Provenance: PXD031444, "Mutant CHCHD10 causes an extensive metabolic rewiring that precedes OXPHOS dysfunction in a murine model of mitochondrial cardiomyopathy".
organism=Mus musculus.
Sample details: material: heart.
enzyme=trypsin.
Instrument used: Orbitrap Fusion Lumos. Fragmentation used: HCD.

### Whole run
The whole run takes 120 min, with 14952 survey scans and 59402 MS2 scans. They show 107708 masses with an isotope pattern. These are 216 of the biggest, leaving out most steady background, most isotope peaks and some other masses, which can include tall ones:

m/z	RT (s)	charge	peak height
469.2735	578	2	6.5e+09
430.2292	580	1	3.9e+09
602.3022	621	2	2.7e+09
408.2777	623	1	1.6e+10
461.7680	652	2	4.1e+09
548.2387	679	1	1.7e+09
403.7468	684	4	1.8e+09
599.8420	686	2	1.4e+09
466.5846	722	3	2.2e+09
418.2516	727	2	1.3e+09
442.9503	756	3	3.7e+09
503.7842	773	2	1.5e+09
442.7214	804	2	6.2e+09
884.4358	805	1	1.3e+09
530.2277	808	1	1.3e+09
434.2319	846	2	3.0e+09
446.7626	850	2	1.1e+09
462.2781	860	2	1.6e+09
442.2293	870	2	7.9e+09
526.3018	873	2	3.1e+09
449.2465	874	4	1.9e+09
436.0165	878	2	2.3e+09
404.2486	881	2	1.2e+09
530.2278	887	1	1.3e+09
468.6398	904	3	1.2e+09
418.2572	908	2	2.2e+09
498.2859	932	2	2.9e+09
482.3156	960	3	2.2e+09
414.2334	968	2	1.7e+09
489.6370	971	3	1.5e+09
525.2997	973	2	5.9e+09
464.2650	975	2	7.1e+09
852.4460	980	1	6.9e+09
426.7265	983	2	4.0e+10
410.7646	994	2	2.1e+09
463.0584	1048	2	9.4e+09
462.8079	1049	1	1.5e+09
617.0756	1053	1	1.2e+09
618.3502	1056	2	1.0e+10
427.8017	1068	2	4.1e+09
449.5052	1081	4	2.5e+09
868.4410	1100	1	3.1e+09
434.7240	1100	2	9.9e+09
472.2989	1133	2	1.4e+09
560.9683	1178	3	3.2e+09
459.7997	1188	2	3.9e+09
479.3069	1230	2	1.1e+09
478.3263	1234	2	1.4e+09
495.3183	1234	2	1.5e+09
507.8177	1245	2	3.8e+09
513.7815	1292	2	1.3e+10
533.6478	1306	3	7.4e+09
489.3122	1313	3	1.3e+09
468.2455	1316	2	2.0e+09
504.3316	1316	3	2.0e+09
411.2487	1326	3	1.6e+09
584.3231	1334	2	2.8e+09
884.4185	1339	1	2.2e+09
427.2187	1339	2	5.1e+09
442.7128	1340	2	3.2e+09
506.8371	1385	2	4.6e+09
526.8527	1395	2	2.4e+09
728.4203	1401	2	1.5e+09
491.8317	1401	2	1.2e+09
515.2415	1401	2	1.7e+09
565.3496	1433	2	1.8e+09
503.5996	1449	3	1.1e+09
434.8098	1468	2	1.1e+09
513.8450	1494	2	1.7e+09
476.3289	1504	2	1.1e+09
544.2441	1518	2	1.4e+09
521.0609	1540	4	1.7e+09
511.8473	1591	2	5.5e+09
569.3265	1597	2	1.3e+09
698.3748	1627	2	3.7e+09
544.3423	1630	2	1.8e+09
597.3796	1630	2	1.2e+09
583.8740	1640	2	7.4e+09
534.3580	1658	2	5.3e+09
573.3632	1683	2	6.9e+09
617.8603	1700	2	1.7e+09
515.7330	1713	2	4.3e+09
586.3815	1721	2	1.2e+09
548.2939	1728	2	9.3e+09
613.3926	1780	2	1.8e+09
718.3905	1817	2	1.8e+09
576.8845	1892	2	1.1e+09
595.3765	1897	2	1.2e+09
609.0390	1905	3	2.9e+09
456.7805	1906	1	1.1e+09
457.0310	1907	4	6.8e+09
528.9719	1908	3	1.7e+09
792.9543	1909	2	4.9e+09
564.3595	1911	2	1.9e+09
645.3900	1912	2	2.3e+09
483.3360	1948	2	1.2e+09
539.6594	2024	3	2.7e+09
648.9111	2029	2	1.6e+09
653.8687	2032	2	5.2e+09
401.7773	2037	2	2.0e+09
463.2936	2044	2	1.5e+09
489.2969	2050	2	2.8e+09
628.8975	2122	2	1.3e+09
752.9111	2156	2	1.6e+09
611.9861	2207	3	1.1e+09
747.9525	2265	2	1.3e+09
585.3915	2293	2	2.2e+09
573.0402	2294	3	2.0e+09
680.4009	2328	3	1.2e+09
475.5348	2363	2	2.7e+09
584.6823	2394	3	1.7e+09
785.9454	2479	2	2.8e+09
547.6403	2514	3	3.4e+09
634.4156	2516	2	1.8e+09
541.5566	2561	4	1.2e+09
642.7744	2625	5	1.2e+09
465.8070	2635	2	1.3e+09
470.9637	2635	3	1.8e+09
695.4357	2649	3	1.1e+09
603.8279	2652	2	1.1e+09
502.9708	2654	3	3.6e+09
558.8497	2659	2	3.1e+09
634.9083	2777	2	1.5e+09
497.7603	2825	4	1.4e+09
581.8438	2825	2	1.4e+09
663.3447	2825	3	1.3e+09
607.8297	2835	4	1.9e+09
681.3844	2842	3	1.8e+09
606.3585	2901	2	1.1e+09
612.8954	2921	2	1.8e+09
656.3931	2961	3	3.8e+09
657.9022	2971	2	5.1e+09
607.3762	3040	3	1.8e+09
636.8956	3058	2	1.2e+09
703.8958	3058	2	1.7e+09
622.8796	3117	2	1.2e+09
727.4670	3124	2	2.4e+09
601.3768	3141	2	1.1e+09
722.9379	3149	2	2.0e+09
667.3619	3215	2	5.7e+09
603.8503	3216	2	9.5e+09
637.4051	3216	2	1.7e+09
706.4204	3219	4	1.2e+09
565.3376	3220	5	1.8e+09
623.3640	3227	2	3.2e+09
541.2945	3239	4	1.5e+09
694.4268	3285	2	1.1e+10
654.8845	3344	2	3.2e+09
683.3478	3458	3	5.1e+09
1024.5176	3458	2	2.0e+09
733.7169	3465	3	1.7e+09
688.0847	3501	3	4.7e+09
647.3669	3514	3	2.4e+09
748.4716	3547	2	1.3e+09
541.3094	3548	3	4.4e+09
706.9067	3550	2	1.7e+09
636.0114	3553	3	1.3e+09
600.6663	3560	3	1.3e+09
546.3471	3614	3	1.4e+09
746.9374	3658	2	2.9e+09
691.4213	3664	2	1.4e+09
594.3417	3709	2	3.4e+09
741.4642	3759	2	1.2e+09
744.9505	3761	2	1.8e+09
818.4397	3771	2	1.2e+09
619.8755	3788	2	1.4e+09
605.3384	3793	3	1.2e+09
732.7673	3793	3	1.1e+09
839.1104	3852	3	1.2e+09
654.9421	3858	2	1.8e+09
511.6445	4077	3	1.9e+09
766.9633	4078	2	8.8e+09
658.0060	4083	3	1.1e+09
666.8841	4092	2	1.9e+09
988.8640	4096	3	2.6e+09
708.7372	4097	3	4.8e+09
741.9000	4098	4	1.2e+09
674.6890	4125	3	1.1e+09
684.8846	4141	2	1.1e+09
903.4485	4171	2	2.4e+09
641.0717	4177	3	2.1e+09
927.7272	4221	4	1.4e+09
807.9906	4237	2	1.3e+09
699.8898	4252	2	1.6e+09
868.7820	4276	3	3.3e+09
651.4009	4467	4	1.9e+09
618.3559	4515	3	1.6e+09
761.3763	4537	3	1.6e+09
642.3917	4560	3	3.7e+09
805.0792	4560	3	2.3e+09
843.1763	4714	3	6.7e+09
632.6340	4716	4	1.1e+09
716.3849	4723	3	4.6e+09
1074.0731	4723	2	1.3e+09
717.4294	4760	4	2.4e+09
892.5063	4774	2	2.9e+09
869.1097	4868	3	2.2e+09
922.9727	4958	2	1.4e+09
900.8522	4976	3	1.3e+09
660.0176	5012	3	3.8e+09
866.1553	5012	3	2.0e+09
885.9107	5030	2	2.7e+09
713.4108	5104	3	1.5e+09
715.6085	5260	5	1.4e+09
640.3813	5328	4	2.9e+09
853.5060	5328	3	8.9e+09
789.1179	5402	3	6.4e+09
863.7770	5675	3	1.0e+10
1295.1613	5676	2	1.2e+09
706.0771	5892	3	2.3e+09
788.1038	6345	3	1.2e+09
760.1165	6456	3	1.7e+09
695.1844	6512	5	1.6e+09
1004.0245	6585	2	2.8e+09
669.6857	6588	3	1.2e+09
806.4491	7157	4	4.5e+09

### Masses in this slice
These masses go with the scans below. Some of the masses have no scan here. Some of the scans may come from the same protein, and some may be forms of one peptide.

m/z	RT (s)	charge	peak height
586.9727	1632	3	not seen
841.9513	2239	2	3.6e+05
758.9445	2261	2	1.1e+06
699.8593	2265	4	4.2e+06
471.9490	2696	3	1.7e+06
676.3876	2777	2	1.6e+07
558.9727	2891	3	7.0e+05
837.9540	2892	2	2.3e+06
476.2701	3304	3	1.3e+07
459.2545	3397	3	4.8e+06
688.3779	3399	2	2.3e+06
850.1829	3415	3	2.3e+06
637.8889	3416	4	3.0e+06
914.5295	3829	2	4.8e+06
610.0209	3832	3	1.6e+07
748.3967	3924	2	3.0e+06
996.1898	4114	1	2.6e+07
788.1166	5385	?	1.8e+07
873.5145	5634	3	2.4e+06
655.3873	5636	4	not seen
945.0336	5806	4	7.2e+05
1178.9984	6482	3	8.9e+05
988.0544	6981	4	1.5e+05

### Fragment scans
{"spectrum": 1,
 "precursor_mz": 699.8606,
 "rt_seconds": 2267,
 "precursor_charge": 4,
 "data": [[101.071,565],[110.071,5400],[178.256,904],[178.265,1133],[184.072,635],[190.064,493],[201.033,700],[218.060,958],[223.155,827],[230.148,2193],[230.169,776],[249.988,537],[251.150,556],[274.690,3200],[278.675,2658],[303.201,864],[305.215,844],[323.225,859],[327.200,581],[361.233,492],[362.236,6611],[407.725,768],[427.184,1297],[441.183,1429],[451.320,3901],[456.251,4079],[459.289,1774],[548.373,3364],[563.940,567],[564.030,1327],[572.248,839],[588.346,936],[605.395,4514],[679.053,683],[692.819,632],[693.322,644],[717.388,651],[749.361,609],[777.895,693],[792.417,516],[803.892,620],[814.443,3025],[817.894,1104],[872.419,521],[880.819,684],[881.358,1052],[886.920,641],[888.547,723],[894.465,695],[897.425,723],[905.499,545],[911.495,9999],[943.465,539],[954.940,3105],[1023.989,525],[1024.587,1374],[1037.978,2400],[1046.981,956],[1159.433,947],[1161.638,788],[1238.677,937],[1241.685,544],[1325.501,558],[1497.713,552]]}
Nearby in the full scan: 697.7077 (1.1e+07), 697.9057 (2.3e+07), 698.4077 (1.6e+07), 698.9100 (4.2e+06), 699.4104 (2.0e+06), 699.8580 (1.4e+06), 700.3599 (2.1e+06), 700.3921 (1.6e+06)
Labelled peaks: y1 +K[TMTpro] at 451.320 | y2 +P at 548.373 | y2²⁺ at 274.690 | y3 +G at 605.395 | y3²⁺ at 303.201 | y6 +PSV at 888.547 | y16²⁺ at 1023.989 | b1 +[TMTpro]-G at 362.236 | b2 +P at 459.289 | b14²⁺ at 897.425 | b15²⁺ +D at 954.940 | b17²⁺ +PS at 1046.981 | b17-H2O²⁺ at 1037.978 | tag ion at 305.215
Possible peptides:
1) [TMTpro]-GPPPPPGDENREMDDPSVGPK[TMTpro] (prob. 0.90)

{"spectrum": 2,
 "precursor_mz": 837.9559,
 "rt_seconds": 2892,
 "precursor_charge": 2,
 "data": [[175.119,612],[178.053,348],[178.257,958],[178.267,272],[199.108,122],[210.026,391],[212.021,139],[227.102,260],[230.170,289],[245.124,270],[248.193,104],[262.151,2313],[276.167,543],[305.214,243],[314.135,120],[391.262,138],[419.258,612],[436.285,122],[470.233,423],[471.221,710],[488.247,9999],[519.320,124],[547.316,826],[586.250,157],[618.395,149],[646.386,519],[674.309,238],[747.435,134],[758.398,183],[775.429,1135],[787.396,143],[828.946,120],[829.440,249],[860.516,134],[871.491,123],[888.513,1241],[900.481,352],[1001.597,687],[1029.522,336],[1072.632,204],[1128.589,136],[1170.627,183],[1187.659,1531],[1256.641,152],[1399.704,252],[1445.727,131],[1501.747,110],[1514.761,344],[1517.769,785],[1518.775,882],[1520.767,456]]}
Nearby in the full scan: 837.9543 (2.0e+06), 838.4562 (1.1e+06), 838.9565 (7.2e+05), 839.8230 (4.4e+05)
Labelled peaks: y1 +R at 175.119 | y2 +S at 262.151 | y4 +PE at 488.247 | y6 +AD at 674.309 | y7 +I at 787.396 | y8 +L at 900.481 | y9 +E at 1029.522 | y10 +V at 1128.589 | y11 +Q at 1256.641 | b1 +[TMTpro]-N at 419.258 | b2 +Q at 547.316 | b3 +V at 646.386 | b4 +E at 775.429 | b5 +L at 888.513 | b6 +I at 1001.597 | b7 +A at 1072.632 | b8 +D at 1187.659 | y2-NH3 at 245.124 | y4-H2O at 470.233 | y4-NH3 at 471.221 | y5-NH3 at 586.250 | b4-NH3 at 758.398 | b5-NH3 at 871.491 | b8-NH3 at 1170.627 | a1 at 391.262 | a2 at 519.320 | a3 at 618.395 | a4 at 747.435 | a5 at 860.516 | parent-H2O²⁺ at 828.946 | parent-NH3²⁺ at 829.440 | int(PE-CO) at 199.108 | int(PE) at 227.102 | int(PES) at 314.135 | tag ion at 305.214
Possible peptides:
1) [TMTpro]-NQVELIADPESR (prob. 0.99)

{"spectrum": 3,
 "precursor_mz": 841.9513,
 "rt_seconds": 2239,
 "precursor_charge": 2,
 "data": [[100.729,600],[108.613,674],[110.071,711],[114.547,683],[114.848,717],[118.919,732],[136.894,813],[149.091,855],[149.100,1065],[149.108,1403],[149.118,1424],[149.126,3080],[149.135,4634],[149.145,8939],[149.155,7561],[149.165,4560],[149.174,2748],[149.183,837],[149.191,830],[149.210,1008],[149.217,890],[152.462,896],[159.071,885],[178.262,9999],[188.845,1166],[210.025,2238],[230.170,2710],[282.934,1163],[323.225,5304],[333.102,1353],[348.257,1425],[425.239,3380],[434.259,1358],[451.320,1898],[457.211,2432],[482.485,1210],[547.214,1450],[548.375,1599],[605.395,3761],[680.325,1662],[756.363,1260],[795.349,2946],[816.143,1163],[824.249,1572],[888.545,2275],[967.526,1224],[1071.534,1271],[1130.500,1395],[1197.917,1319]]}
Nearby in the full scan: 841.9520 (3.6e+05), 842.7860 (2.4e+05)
Against scan 1, the neutral mass is about 1113.53 Da lighter. The peaks in common include scan 1's y1, y2, y3 and y6.
Labelled peaks: y1 +K[TMTpro] at 451.320 | y2 +P at 548.375 | y3 +G at 605.395 | y6 +PSV at 888.545 | b1 +[TMTpro]-E at 434.259 | b3 +MD at 680.325 | b4 +D at 795.349
Possible peptides:
1) [TMTpro]-EMDDPSVGPK[TMTpro] (prob. 0.90)

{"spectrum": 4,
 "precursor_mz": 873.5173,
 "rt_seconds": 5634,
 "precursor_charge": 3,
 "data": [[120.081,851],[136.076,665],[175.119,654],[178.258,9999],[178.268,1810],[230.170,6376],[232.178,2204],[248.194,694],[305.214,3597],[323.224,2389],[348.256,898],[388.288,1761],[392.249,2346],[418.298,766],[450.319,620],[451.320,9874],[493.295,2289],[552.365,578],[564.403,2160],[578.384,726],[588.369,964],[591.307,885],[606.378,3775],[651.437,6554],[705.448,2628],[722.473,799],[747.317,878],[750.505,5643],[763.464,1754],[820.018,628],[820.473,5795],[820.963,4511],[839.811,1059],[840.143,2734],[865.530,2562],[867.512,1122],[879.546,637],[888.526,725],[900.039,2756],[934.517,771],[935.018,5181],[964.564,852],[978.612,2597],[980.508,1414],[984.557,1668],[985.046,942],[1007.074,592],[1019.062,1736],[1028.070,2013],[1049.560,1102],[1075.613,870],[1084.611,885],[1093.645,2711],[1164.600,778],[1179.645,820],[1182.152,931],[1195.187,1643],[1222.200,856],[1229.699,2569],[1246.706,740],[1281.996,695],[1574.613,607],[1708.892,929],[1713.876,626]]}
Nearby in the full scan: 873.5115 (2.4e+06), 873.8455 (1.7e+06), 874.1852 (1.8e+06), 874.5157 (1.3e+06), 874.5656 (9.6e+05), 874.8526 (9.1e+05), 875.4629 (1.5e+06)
Labelled peaks: y1 +K[TMTpro] at 451.320 | y2 +I at 564.403 | y3 +S at 651.437 | y4 +V at 750.505 | y5 +D at 865.530 | y6 +L at 978.612 | y7 +D at 1093.645 | y9²⁺ +LK[TMTpro] at 820.018 | y10²⁺ +C[Carbamidomethyl] at 900.039 | y12²⁺ +VD at 1007.074 | b1 +[TMTpro]-S at 392.249 | b2 +T at 493.295 | b3 +I at 606.378 | b4 +V at 705.448 | b5 +D at 820.473 | b6 +C[Carbamidomethyl] at 980.508 | b9²⁺ +LK[TMTpro]D at 820.963 | b11²⁺ +LD at 935.018 | b12²⁺ +V at 984.557 | b13²⁺ +S at 1028.070 | b14²⁺ +I at 1084.611 | b3-H2O at 588.369 | b13-H2O²⁺ at 1019.062 | a3 at 578.384 | parent-H2O³⁺ at 867.512 | tag ion at 305.214
Possible peptides:
1) [TMTpro]-STIVDC[Carbamidomethyl]LK[TMTpro]DLDVSIK[TMTpro] (prob. 0.99)

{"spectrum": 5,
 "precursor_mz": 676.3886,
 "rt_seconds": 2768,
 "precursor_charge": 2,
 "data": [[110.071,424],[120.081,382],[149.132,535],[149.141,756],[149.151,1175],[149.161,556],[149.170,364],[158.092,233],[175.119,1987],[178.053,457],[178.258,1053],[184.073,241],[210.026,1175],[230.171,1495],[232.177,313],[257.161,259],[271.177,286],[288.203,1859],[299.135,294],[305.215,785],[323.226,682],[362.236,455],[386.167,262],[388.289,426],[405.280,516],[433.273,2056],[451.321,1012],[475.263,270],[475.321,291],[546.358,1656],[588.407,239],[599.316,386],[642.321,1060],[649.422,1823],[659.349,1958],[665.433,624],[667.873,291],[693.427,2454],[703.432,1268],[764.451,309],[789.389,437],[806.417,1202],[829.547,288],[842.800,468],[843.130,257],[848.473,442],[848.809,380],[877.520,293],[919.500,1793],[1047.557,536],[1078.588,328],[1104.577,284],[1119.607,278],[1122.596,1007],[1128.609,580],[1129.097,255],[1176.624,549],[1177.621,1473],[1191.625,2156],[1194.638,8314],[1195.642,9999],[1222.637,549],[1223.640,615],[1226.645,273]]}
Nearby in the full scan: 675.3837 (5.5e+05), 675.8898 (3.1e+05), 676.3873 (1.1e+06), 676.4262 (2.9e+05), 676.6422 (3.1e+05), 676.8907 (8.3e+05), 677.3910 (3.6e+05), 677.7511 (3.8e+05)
Labelled peaks: y1 +R at 175.119 | y5 at 475.263 | y7 +PS at 659.349 | y8 +F at 806.417 | y9 +L at 919.500 | b1 +[TMTpro]-Q at 433.273 | b2 +L at 546.358 | b3 +F at 693.427 | b8 at 1078.588 | y1-NH3 at 158.092 | y2-NH3 at 257.161 | y7-NH3 at 642.321 | y8-NH3 at 789.389 | a1 at 405.280 | a3 at 665.433 | parent-NH3²⁺ at 667.873 | int(PSGG) at 299.135 | int(PSGGS) at 386.167 | imm(F) at 120.081 | tag ion at 305.215
Possible peptides:
1) [TMTpro]-QLFPSGGSVR (prob. 0.99)

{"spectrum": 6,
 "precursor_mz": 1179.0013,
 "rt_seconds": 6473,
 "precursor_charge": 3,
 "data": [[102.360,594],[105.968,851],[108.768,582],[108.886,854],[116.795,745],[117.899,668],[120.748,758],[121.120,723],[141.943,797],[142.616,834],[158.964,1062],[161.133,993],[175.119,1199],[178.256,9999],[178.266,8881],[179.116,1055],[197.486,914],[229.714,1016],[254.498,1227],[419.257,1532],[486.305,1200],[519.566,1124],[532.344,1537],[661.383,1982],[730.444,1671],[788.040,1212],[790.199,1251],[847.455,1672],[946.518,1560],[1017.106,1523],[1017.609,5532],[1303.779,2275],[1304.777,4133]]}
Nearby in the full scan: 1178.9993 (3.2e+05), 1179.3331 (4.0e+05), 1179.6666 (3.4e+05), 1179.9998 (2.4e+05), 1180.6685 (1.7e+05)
Labelled peaks: y1 +R at 175.119 | y4 +PTL at 486.305 | y11 at 1303.779 | y15²⁺ at 1017.106 | b1 +[TMTpro]-N at 419.257 | b2 +L at 532.344 | b3 +E at 661.383 | b5 +EG at 847.455 | b6 +V at 946.518 | int(PEAK[TMTpro]) at 730.444
Possible peptides:
1) [TMTpro]-NLEEGVTVSPGDPEAK[TMTpro]PLIFTFVPTLR (prob. 0.90)

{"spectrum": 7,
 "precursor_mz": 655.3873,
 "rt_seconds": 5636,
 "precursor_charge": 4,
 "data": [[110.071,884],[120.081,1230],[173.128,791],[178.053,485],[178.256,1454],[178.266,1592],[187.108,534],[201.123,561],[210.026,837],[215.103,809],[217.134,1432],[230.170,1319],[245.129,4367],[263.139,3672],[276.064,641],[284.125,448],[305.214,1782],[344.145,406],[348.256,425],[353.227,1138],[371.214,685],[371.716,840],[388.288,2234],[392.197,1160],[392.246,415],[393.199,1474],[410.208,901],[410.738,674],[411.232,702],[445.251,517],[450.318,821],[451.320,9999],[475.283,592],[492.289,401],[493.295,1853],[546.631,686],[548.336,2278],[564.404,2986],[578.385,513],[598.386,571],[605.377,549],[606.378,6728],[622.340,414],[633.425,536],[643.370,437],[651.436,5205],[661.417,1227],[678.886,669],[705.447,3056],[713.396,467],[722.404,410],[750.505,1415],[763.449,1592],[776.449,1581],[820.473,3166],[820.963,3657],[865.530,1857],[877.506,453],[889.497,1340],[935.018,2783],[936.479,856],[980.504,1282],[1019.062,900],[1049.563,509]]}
Same neutral mass as scan 4, in a different charge state and at about the same time. The peaks in common include that scan's b6, b9²⁺, b11²⁺, y1, y2, y3, y4 and y5.
Labelled peaks: y1 +K[TMTpro] at 451.320 | y2 +I at 564.404 | y3 +S at 651.436 | y4 +V at 750.505 | y5 +D at 865.530 | b1 +[TMTpro]-S at 392.246 | b2 +T at 493.295 | b3 +I at 606.378 | b4 +V at 705.447 | b5 +D at 820.473 | b6 +C[Carbamidomethyl] at 980.504 | b8²⁺ +LK[TMTpro] at 763.449 | b9²⁺ +D at 820.963 | b10²⁺ +L at 877.506 | b11²⁺ +D at 935.018 | y3-H2O at 633.425 | b2-H2O at 475.283 | b13-H2O²⁺ at 1019.062 | a3 at 578.385 | int(SI-CO) at 173.128 | int(VS) at 187.108 | int(SI) at 201.123 | int(VD) at 215.103 | int(DC[Carbamidomethyl]) at 276.064 | int(DLD) at 344.145 | int(K[TMTpro]D) at 548.336 | int(LK[TMTpro]D) at 661.417 | int(K[TMTpro]DLD) at 776.449 | tag ion at 305.214
Possible peptides:
1) [TMTpro]-STIVDC[Carbamidomethyl]LK[TMTpro]DLDVSIK[TMTpro] (prob. 0.99)

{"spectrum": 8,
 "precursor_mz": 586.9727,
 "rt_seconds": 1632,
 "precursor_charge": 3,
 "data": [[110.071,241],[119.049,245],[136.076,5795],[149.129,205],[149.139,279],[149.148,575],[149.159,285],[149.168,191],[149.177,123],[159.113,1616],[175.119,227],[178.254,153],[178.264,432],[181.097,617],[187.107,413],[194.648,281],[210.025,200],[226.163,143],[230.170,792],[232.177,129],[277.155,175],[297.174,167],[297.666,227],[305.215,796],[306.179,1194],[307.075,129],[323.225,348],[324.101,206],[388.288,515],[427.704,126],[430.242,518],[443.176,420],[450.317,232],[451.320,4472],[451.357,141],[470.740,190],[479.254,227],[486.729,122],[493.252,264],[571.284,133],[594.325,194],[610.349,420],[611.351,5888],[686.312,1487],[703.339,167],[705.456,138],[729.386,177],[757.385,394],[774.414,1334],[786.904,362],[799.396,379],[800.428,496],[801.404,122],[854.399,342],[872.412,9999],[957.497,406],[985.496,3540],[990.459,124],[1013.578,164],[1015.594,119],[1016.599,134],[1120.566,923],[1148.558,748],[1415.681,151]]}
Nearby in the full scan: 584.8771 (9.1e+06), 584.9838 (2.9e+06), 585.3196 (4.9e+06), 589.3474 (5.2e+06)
Labelled peaks: y1 +K[TMTpro] at 451.320 | y1²⁺ at 226.163 | y2 +C[Carbamidomethyl] at 611.351 | y2²⁺ at 306.179 | y3 +Y at 774.414 | y10²⁺ at 786.904 | b2 +SV at 187.107 | b4 +SR at 430.242 | b7 +PTE at 757.385 | b8 +D at 872.412 | b9 +L at 985.496 | b9²⁺ at 493.252 | b10 +Y at 1148.558 | y2-NH3 at 594.325 | y2-NH3²⁺ at 297.666 | b8-H2O at 854.399 | b8-H2O²⁺ at 427.704 | a2 at 159.113 | a7 at 729.386 | a9 at 957.497 | a10 at 1120.566 | int(LY) at 277.155 | int(YC[Carbamidomethyl]) at 324.101 | int(PTED) at 443.176 | imm(Y) at 136.076 | tag ion at 305.215
Possible peptides:
1) SVSRPTEDLYC[Carbamidomethyl]K[TMTpro] (prob. 0.99)

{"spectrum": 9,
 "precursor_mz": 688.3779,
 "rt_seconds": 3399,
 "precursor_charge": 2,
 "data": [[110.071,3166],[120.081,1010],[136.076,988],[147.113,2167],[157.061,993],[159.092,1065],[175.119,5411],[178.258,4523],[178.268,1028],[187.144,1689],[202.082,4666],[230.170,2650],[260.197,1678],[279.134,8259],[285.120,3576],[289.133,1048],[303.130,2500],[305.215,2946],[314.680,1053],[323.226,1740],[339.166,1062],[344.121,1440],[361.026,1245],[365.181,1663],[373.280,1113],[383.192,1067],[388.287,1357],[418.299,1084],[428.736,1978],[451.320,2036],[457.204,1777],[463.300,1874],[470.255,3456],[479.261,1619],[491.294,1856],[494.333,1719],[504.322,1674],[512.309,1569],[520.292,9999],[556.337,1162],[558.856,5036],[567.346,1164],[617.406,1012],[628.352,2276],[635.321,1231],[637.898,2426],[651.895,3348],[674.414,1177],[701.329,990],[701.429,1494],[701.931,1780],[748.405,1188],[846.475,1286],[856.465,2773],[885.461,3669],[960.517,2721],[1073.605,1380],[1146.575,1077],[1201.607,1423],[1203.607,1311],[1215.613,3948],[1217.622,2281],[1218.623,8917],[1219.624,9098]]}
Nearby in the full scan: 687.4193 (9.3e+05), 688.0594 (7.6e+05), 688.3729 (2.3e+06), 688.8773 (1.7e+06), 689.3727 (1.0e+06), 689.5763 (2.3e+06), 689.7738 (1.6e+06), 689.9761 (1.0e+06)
Labelled peaks: y1 +R at 175.119 | y4 +TIM at 520.292 | y5 +D at 635.321 | y6 +I at 748.405 | y7 +H at 885.461 | b1 +[TMTpro]-W at 491.294 | b2 +H at 628.352 | b4 +ID at 856.465 | b4²⁺ at 428.736 | b5²⁺ +T at 479.261 | y2-NH3 at 289.133 | b5-H2O²⁺ at 470.255 | a1 at 463.300 | imm(H) at 110.071 | imm(W) at 159.092 | tag ion at 305.215
Possible peptides:
1) [TMTpro]-WHIDTIMR (prob. 0.99)

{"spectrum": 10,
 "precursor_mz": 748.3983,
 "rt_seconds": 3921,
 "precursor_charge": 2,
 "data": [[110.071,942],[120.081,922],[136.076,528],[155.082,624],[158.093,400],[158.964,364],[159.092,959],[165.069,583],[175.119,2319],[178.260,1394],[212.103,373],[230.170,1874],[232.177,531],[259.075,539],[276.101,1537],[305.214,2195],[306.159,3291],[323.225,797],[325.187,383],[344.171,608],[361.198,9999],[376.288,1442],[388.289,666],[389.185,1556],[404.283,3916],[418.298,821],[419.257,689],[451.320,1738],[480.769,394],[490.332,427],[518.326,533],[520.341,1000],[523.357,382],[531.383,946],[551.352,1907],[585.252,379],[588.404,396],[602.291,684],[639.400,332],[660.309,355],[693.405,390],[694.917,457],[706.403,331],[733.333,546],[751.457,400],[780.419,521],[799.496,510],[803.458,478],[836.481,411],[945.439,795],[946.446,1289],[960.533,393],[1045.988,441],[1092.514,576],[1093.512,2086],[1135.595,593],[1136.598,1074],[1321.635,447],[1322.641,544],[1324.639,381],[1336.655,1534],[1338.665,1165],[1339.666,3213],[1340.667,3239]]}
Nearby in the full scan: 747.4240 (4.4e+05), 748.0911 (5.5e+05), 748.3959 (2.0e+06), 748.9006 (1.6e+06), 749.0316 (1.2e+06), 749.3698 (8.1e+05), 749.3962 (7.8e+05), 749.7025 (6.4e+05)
Labelled peaks: y1 +R at 175.119 | y2 +W at 361.198 | y5 +PSD at 660.309 | y8 +PTS at 945.439 | y9 +F at 1092.514 | b1 +[TMTpro]-V at 404.283 | b2 +F at 551.352 | b5 +PTS at 836.481 | b8 +PSD at 1135.595 | y1-NH3 at 158.093 | y2-NH3 at 344.171 | a1 at 376.288 | a2 at 523.357 | int(PTSPSD) at 585.252 | imm(F) at 120.081 | imm(W) at 159.092 | tag ion at 305.214
Possible peptides:
1) [TMTpro]-VFPTSPSDWR (prob. 0.98)

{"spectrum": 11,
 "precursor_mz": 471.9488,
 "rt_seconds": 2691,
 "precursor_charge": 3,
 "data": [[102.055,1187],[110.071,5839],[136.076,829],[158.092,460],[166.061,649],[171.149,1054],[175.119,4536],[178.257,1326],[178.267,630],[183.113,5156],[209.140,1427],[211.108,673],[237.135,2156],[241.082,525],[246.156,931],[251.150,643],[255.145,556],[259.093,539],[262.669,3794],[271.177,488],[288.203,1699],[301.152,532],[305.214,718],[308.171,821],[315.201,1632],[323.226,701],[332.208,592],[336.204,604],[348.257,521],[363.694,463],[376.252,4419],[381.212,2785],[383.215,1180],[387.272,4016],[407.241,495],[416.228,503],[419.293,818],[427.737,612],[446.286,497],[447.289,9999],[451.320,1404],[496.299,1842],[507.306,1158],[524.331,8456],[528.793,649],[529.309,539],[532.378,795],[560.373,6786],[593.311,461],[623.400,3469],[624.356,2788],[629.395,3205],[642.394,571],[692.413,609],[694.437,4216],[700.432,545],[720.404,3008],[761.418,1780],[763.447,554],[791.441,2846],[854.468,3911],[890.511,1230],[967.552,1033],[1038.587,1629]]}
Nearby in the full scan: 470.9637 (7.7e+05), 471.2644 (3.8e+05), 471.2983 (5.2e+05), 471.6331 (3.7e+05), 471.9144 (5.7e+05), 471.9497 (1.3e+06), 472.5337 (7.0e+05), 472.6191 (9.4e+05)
Labelled peaks: y1 +R at 175.119 | y2 +I at 288.203 | y3 +V at 387.272 | y4 +H at 524.331 | y4²⁺ at 262.669 | y5 +V at 623.400 | y6 +A at 694.437 | y7 +C[Carbamidomethyl] at 854.468 | y7²⁺ at 427.737 | y8 +L at 967.552 | y9 +A at 1038.587 | b1 +[TMTpro]-A at 376.252 | b2 +A at 447.289 | b3 +L at 560.373 | b4 +C[Carbamidomethyl] at 720.404 | b5 +A at 791.441 | b6 +V at 890.511 | y1-NH3 at 158.092 | y2-NH3 at 271.177 | y4-NH3 at 507.306 | a1 at 348.257 | a2 at 419.293 | a3 at 532.378 | a4 at 692.413 | a5 at 763.447 | int(VH-CO) at 209.140 | int(VH) at 237.135 | int(AVH) at 308.171 | int(VHV) at 336.204 | int(AVHV) at 407.241 | imm(H) at 110.071 | tag ion at 305.214
Possible peptides:
1) [TMTpro]-AALC[Carbamidomethyl]AVHVIR (prob. 0.99)

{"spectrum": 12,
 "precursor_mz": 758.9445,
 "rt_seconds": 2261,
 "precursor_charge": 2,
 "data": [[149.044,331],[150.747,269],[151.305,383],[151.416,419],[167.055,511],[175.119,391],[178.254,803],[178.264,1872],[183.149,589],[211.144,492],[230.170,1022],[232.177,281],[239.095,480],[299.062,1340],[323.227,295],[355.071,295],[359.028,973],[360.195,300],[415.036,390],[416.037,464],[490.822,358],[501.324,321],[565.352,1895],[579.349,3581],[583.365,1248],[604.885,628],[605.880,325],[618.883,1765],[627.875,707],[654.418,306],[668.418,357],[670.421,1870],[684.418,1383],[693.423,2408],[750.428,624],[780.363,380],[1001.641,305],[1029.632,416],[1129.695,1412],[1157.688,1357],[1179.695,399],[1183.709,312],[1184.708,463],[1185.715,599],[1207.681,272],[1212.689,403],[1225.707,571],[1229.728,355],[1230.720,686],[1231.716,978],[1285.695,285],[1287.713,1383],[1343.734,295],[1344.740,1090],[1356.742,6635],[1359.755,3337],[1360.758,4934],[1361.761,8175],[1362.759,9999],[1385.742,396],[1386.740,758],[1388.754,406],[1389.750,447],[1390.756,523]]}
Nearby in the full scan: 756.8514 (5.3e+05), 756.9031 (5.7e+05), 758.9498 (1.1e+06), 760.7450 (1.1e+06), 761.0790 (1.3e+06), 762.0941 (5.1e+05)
Labelled peaks: nothing assigned
Possible peptides: unassigned

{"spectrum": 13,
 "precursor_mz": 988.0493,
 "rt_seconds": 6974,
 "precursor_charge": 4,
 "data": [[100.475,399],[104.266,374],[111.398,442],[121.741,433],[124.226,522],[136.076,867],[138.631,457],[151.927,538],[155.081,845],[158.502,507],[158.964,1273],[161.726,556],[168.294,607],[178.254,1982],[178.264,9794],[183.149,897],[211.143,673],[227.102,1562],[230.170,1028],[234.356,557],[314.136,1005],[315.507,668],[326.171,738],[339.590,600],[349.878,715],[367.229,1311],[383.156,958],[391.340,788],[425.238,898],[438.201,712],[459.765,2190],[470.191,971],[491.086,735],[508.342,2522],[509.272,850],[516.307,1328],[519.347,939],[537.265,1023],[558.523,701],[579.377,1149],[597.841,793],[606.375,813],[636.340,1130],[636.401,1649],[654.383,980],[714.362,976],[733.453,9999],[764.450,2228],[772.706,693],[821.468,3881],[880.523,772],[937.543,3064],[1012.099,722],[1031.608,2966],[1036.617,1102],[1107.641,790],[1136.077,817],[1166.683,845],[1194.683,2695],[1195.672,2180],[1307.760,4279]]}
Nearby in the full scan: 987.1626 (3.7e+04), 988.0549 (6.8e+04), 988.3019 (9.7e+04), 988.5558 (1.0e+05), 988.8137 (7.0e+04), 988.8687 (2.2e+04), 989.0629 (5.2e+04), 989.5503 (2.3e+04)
Labelled peaks: y2 +GK[TMTpro] at 508.342 | y3 +A at 579.377 | y4 +G at 636.401 | y5 +P at 733.453 | y5²⁺ at 367.229 | y6 +F at 880.523 | y7 +G at 937.543 | y8 +V at 1036.617 | y9 +A at 1107.641 | b2 +[TMTpro]-TI at 519.347 | b3 +S at 606.375 | b5 +SA at 764.450 | b6 +G at 821.468 | b8 +PL at 1031.608 | b9 +Y at 1194.683 | b10 +L at 1307.760 | a9 at 1166.683 | int(GP) at 155.081 | int(PL-CO) at 183.149 | int(PL) at 211.143 | int(PE) at 227.102 | int(PES) at 314.136 | int(PEV) at 326.171 | int(PEVV) at 425.238 | int(PNPE) at 438.201 | int(PNPEV) at 537.265 | int(PNPEVV) at 636.340 | imm(Y) at 136.076
Possible peptides:
1) [TMTpro]-TISSAGPLYLPESSSLLSPNPEVVVAVGFPGAGK[TMTpro] (prob. 0.90)

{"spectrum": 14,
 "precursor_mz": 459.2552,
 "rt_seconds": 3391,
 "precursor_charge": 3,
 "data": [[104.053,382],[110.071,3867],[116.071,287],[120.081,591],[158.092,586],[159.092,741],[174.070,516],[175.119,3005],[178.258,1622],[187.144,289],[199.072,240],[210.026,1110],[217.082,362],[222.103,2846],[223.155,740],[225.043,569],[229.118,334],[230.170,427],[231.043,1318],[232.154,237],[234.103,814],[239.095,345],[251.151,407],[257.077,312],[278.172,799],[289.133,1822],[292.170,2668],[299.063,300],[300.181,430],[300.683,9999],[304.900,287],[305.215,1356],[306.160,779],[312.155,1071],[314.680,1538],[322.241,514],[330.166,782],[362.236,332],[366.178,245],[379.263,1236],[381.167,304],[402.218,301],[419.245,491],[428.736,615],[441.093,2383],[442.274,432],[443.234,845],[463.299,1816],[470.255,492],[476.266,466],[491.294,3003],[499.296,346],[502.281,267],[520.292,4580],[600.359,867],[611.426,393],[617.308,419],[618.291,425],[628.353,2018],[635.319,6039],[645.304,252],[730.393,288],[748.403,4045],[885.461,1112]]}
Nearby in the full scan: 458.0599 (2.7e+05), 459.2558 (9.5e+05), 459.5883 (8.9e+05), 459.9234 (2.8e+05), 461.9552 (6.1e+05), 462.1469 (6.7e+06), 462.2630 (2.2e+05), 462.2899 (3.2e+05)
Same neutral mass as scan 9, in a different charge state and at about the same time. The peaks in common include scan 9's b1, b2, b4²⁺, y1, y4, y5, y6 and y7.
Labelled peaks: y1 +R at 175.119 | y2 +M at 306.160 | y3 +I at 419.245 | y4 +T at 520.292 | y5 +D at 635.319 | y6 +I at 748.403 | y7 +H at 885.461 | y7²⁺ at 443.234 | b1 +[TMTpro]-W at 491.294 | b2 +H at 628.353 | b2²⁺ at 314.680 | b4²⁺ +ID at 428.736 | y1-NH3 at 158.092 | y2-NH3 at 289.133 | y3-NH3 at 402.218 | y4-H2O at 502.281 | y5-H2O at 617.308 | y5-NH3 at 618.291 | y6-H2O at 730.393 | b5-H2O²⁺ at 470.255 | a1 at 463.299 | a2 at 600.359 | int(DT-H2O) at 199.072 | int(DT) at 217.082 | int(HI-CO) at 223.155 | int(ID) at 229.118 | int(HI) at 251.151 | int(IDT-H2O) at 312.155 | int(IDT) at 330.166 | int(HID) at 366.178 | imm(M) at 104.053 | imm(H) at 110.071 | imm(W) at 159.092 | tag ion at 305.215
Possible peptides:
1) [TMTpro]-WHIDTIMR (prob. 0.99)

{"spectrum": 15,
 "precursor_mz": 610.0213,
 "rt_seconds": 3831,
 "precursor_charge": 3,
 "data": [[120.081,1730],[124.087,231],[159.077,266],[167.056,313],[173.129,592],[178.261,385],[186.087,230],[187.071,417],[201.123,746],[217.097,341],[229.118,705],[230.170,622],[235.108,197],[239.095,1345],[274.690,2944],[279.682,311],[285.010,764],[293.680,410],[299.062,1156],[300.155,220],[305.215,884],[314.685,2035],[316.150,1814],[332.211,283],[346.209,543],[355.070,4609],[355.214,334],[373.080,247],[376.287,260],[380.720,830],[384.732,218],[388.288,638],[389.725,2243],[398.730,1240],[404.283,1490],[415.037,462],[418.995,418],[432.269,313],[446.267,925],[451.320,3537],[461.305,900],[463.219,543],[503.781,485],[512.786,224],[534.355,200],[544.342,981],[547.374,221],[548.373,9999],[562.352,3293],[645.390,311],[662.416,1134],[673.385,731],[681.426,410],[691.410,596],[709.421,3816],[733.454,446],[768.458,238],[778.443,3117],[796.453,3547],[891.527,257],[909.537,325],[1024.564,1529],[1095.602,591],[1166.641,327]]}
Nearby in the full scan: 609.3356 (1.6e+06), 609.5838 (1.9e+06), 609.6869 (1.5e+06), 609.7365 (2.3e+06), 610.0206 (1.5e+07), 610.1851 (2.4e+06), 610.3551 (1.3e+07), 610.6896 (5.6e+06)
Labelled peaks: y1 +K[TMTpro] at 451.320 | y2 +P at 548.373 | y2²⁺ at 274.690 | y3 +N at 662.416 | y4 +A at 733.454 | b1 +[TMTpro]-V at 404.283 | b2 +G at 461.305 | b3 +T at 562.352 | b4 +F at 709.421 | b5 +S at 796.453 | b6 +L at 909.537 | b7 +D at 1024.564 | b8 +A at 1095.602 | b9 +A at 1166.641 | y3-NH3 at 645.390 | b3-H2O at 544.342 | b4-H2O at 691.410 | b5-H2O at 778.443 | b6-H2O at 891.527 | a1 at 376.287 | a3 at 534.355 | a4 at 681.426 | a5 at 768.458 | int(GT) at 159.077 | int(SL-CO) at 173.129 | int(AN) at 186.087 | int(DA) at 187.071 | int(SL) at 201.123 | int(FS-H2O) at 217.097 | int(LD) at 229.118 | int(FS) at 235.108 | int(LDA) at 300.155 | int(SLD) at 316.150 | int(FSLD) at 463.219 | imm(F) at 120.081 | tag ion at 305.215
Possible peptides:
1) [TMTpro]-VGTFSLDAANPK[TMTpro] (prob. 0.99)

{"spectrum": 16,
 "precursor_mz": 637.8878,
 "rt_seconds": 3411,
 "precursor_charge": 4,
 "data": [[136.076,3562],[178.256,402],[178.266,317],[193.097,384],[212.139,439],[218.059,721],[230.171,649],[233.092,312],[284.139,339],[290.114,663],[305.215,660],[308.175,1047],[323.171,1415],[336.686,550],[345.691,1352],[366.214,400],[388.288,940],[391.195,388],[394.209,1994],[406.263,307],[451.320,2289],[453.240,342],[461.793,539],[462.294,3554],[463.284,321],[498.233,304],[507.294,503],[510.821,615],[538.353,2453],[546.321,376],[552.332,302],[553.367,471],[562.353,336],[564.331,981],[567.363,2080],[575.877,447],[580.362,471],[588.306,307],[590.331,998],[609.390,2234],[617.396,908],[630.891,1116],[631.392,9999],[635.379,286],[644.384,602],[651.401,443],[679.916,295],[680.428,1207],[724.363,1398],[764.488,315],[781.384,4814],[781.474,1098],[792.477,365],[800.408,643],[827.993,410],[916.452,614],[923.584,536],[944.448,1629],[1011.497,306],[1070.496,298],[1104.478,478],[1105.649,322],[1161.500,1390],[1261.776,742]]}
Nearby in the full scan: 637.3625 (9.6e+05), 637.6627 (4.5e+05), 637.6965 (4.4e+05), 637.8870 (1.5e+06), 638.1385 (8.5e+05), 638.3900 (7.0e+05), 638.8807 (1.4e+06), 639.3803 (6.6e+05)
Labelled peaks: y1 +K[TMTpro] at 451.320 | y2 +S at 538.353 | y3 +A at 609.390 | y4 +A at 680.428 | y5 +T at 781.474 | y10²⁺ at 644.384 | b3 +[TMTpro]-K[TMTpro]AD at 923.584 | b3²⁺ at 462.294 | b4²⁺ +P at 510.821 | b5²⁺ +L at 567.363 | b6 +Q at 1261.776 | b6²⁺ at 631.392 | b7²⁺ +P at 679.916 | b9²⁺ +PQ at 792.477 | b10²⁺ +A at 827.993 | y10-H2O²⁺ at 635.379 | int(QPP) at 323.171 | int(PPQA) at 394.209 | int(PPQAL) at 507.294 | tag ion at 305.215
Possible peptides:
1) [TMTpro]-K[TMTpro]ADPLQPPQALTAASK[TMTpro] (prob. 0.99)

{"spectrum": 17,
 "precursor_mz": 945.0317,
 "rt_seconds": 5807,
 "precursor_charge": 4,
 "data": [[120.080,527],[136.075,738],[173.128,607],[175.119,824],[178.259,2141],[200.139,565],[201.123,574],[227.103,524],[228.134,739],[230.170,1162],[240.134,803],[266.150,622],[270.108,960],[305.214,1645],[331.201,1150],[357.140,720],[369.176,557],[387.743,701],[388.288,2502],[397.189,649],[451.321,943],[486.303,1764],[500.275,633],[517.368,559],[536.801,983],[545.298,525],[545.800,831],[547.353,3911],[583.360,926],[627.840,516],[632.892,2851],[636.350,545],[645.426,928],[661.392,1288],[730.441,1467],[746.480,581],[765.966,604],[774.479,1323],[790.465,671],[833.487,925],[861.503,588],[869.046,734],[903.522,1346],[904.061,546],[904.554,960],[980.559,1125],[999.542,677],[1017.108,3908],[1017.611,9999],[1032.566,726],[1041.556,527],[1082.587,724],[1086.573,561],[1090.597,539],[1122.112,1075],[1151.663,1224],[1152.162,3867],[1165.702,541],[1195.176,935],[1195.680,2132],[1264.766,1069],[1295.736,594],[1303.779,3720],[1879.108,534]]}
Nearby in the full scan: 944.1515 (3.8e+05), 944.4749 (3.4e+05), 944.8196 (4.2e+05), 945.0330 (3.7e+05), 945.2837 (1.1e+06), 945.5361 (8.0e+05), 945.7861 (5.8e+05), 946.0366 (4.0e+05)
Compared with scan 6, this peptide measures about 242.12 Da heavier. The peaks in common include that scan's y1, y4, y11 and y15²⁺.
Labelled peaks: y1 +R at 175.119 | y4 +PTL at 486.303 | y7 +TFV at 833.487 | y8 +F at 980.559 | y11 +PLI at 1303.779 | y13²⁺ +AK[TMTpro] at 904.061 | y15²⁺ +PE at 1017.108 | y18²⁺ +PGD at 1151.663 | y19²⁺ +S at 1195.176 | b2 +NK[TMTpro] at 547.353 | b3 +N at 661.392 | b3²⁺ at 331.201 | b4 +L at 774.479 | b4²⁺ at 387.743 | b5 +E at 903.522 | b6 +E at 1032.566 | b7²⁺ +G at 545.298 | b9-H2O²⁺ at 636.350 | a4 at 746.480 | int(PGD) at 270.108 | int(SPGD) at 357.140 | int(PEAK[TMTpro]) at 730.441 | imm(F) at 120.080 | tag ion at 305.214 | y13²⁺ M+1 at 904.554 | y19²⁺ M+1 at 1195.680
Possible peptides:
1) NK[TMTpro]NLEEGVTVSPGDPEAK[TMTpro]PLIFTFVPTLR (prob. 0.99)

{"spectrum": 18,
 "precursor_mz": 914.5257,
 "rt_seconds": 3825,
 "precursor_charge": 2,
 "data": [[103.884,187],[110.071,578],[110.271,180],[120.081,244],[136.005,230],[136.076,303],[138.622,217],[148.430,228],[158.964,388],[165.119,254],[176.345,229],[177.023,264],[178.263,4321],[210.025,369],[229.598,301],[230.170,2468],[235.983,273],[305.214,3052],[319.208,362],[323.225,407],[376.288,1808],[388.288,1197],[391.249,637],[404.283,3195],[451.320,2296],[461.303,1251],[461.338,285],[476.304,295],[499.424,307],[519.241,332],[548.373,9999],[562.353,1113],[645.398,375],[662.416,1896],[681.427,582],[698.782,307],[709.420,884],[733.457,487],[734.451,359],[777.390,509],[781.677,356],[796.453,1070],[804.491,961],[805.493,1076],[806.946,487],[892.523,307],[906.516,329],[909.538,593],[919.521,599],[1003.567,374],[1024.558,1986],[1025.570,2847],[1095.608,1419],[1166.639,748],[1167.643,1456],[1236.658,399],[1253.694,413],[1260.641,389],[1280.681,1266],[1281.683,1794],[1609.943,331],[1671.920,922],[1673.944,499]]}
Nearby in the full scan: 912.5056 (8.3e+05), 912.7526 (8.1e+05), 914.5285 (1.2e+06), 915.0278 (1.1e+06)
Same neutral mass as scan 15, in a different charge state and at about the same time. Shared peaks include scan 15's b6, b7, b8, b9, y1, y2, y3 and y4.
Labelled peaks: y1 +K[TMTpro] at 451.320 | y2 +P at 548.373 | y3 +N at 662.416 | y4 +A at 733.457 | y5 +A at 804.491 | y6 +D at 919.521 | b1 +[TMTpro]-V at 404.283 | b2 +G at 461.303 | b3 +T at 562.353 | b4 +F at 709.420 | b5 +S at 796.453 | b6 +L at 909.538 | b7 +D at 1024.558 | b8 +A at 1095.608 | b9 +A at 1166.639 | b10 +N at 1280.681 | a1 at 376.288 | a4 at 681.427 | imm(F) at 120.081 | tag ion at 305.214 | b10 M+1 at 1281.683
Possible peptides:
1) [TMTpro]-VGTFSLDAANPK[TMTpro] (prob. 0.99)

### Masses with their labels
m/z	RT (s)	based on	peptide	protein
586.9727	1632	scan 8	SVSRPTEDLYC[Carbamidomethyl]K[TMTpro]	Lama5
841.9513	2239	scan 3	[TMTpro]-EMDDPSVGPK[TMTpro]	Sf3b2
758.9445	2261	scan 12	unknown	-
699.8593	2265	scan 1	[TMTpro]-GPPPPPGDENREMDDPSVGPK[TMTpro]	Sf3b2
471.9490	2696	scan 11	[TMTpro]-AALC[Carbamidomethyl]AVHVIR	Ap1g1
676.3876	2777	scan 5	[TMTpro]-QLFPSGGSVR	Lama5
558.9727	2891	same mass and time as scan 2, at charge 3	[TMTpro]-NQVELIADPESR	Pnkp
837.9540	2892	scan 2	[TMTpro]-NQVELIADPESR	Pnkp
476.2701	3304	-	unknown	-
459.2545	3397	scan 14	[TMTpro]-WHIDTIMR	Ap1g1
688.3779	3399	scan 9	[TMTpro]-WHIDTIMR	Ap1g1
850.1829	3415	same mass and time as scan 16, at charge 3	[TMTpro]-K[TMTpro]ADPLQPPQALTAASK[TMTpro]	Lama5
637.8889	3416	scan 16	[TMTpro]-K[TMTpro]ADPLQPPQALTAASK[TMTpro]	Lama5
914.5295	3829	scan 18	[TMTpro]-VGTFSLDAANPK[TMTpro]	Lama5
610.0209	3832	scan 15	[TMTpro]-VGTFSLDAANPK[TMTpro]	Lama5
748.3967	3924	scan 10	[TMTpro]-VFPTSPSDWR	Pnkp
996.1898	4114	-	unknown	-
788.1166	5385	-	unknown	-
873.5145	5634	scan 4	[TMTpro]-STIVDC[Carbamidomethyl]LK[TMTpro]DLDVSIK[TMTpro]	Ap1g1
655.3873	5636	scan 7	[TMTpro]-STIVDC[Carbamidomethyl]LK[TMTpro]DLDVSIK[TMTpro]	Ap1g1
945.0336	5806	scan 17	NK[TMTpro]NLEEGVTVSPGDPEAK[TMTpro]PLIFTFVPTLR	Mlip
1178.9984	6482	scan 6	[TMTpro]-NLEEGVTVSPGDPEAK[TMTpro]PLIFTFVPTLR	Mlip
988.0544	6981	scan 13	[TMTpro]-TISSAGPLYLPESSSLLSPNPEVVVAVGFPGAGK[TMTpro]	Pnkp

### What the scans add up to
- Scans 1 and 3: 2 peptides of Splicing factor 3B subunit 2 (Sf3b2, Q3UJB0). These scans cover residues 231-251 of its 878 residues.
- Scans 2, 10 and 13: 3 peptides of Bifunctional polynucleotide phosphatase/kinase (Pnkp, Q9JLV6). These scans cover residues 49-60, 183-192 and 344-377 of its 522 residues.
- Scans 4, 7, 9, 11 and 14: 3 peptides of AP-1 complex subunit gamma-1 (Ap1g1, P22892). These scans cover residues 157-166, 348-362 and 417-424 of its 822 residues.
- Scans 5, 8, 15, 16 and 18: 4 peptides of Laminin subunit alpha-5 (Lama5, Q61001). These scans cover residues 77-88, 1617-1628, 3014-3029 and 3083-3092 of its 3718 residues.
- Scans 6 and 17: 2 peptides of Isoform 4 of Muscular LMNA-interacting protein (Mlip, Q5FW52-4). These scans cover residues 15-43 of its 279 residues.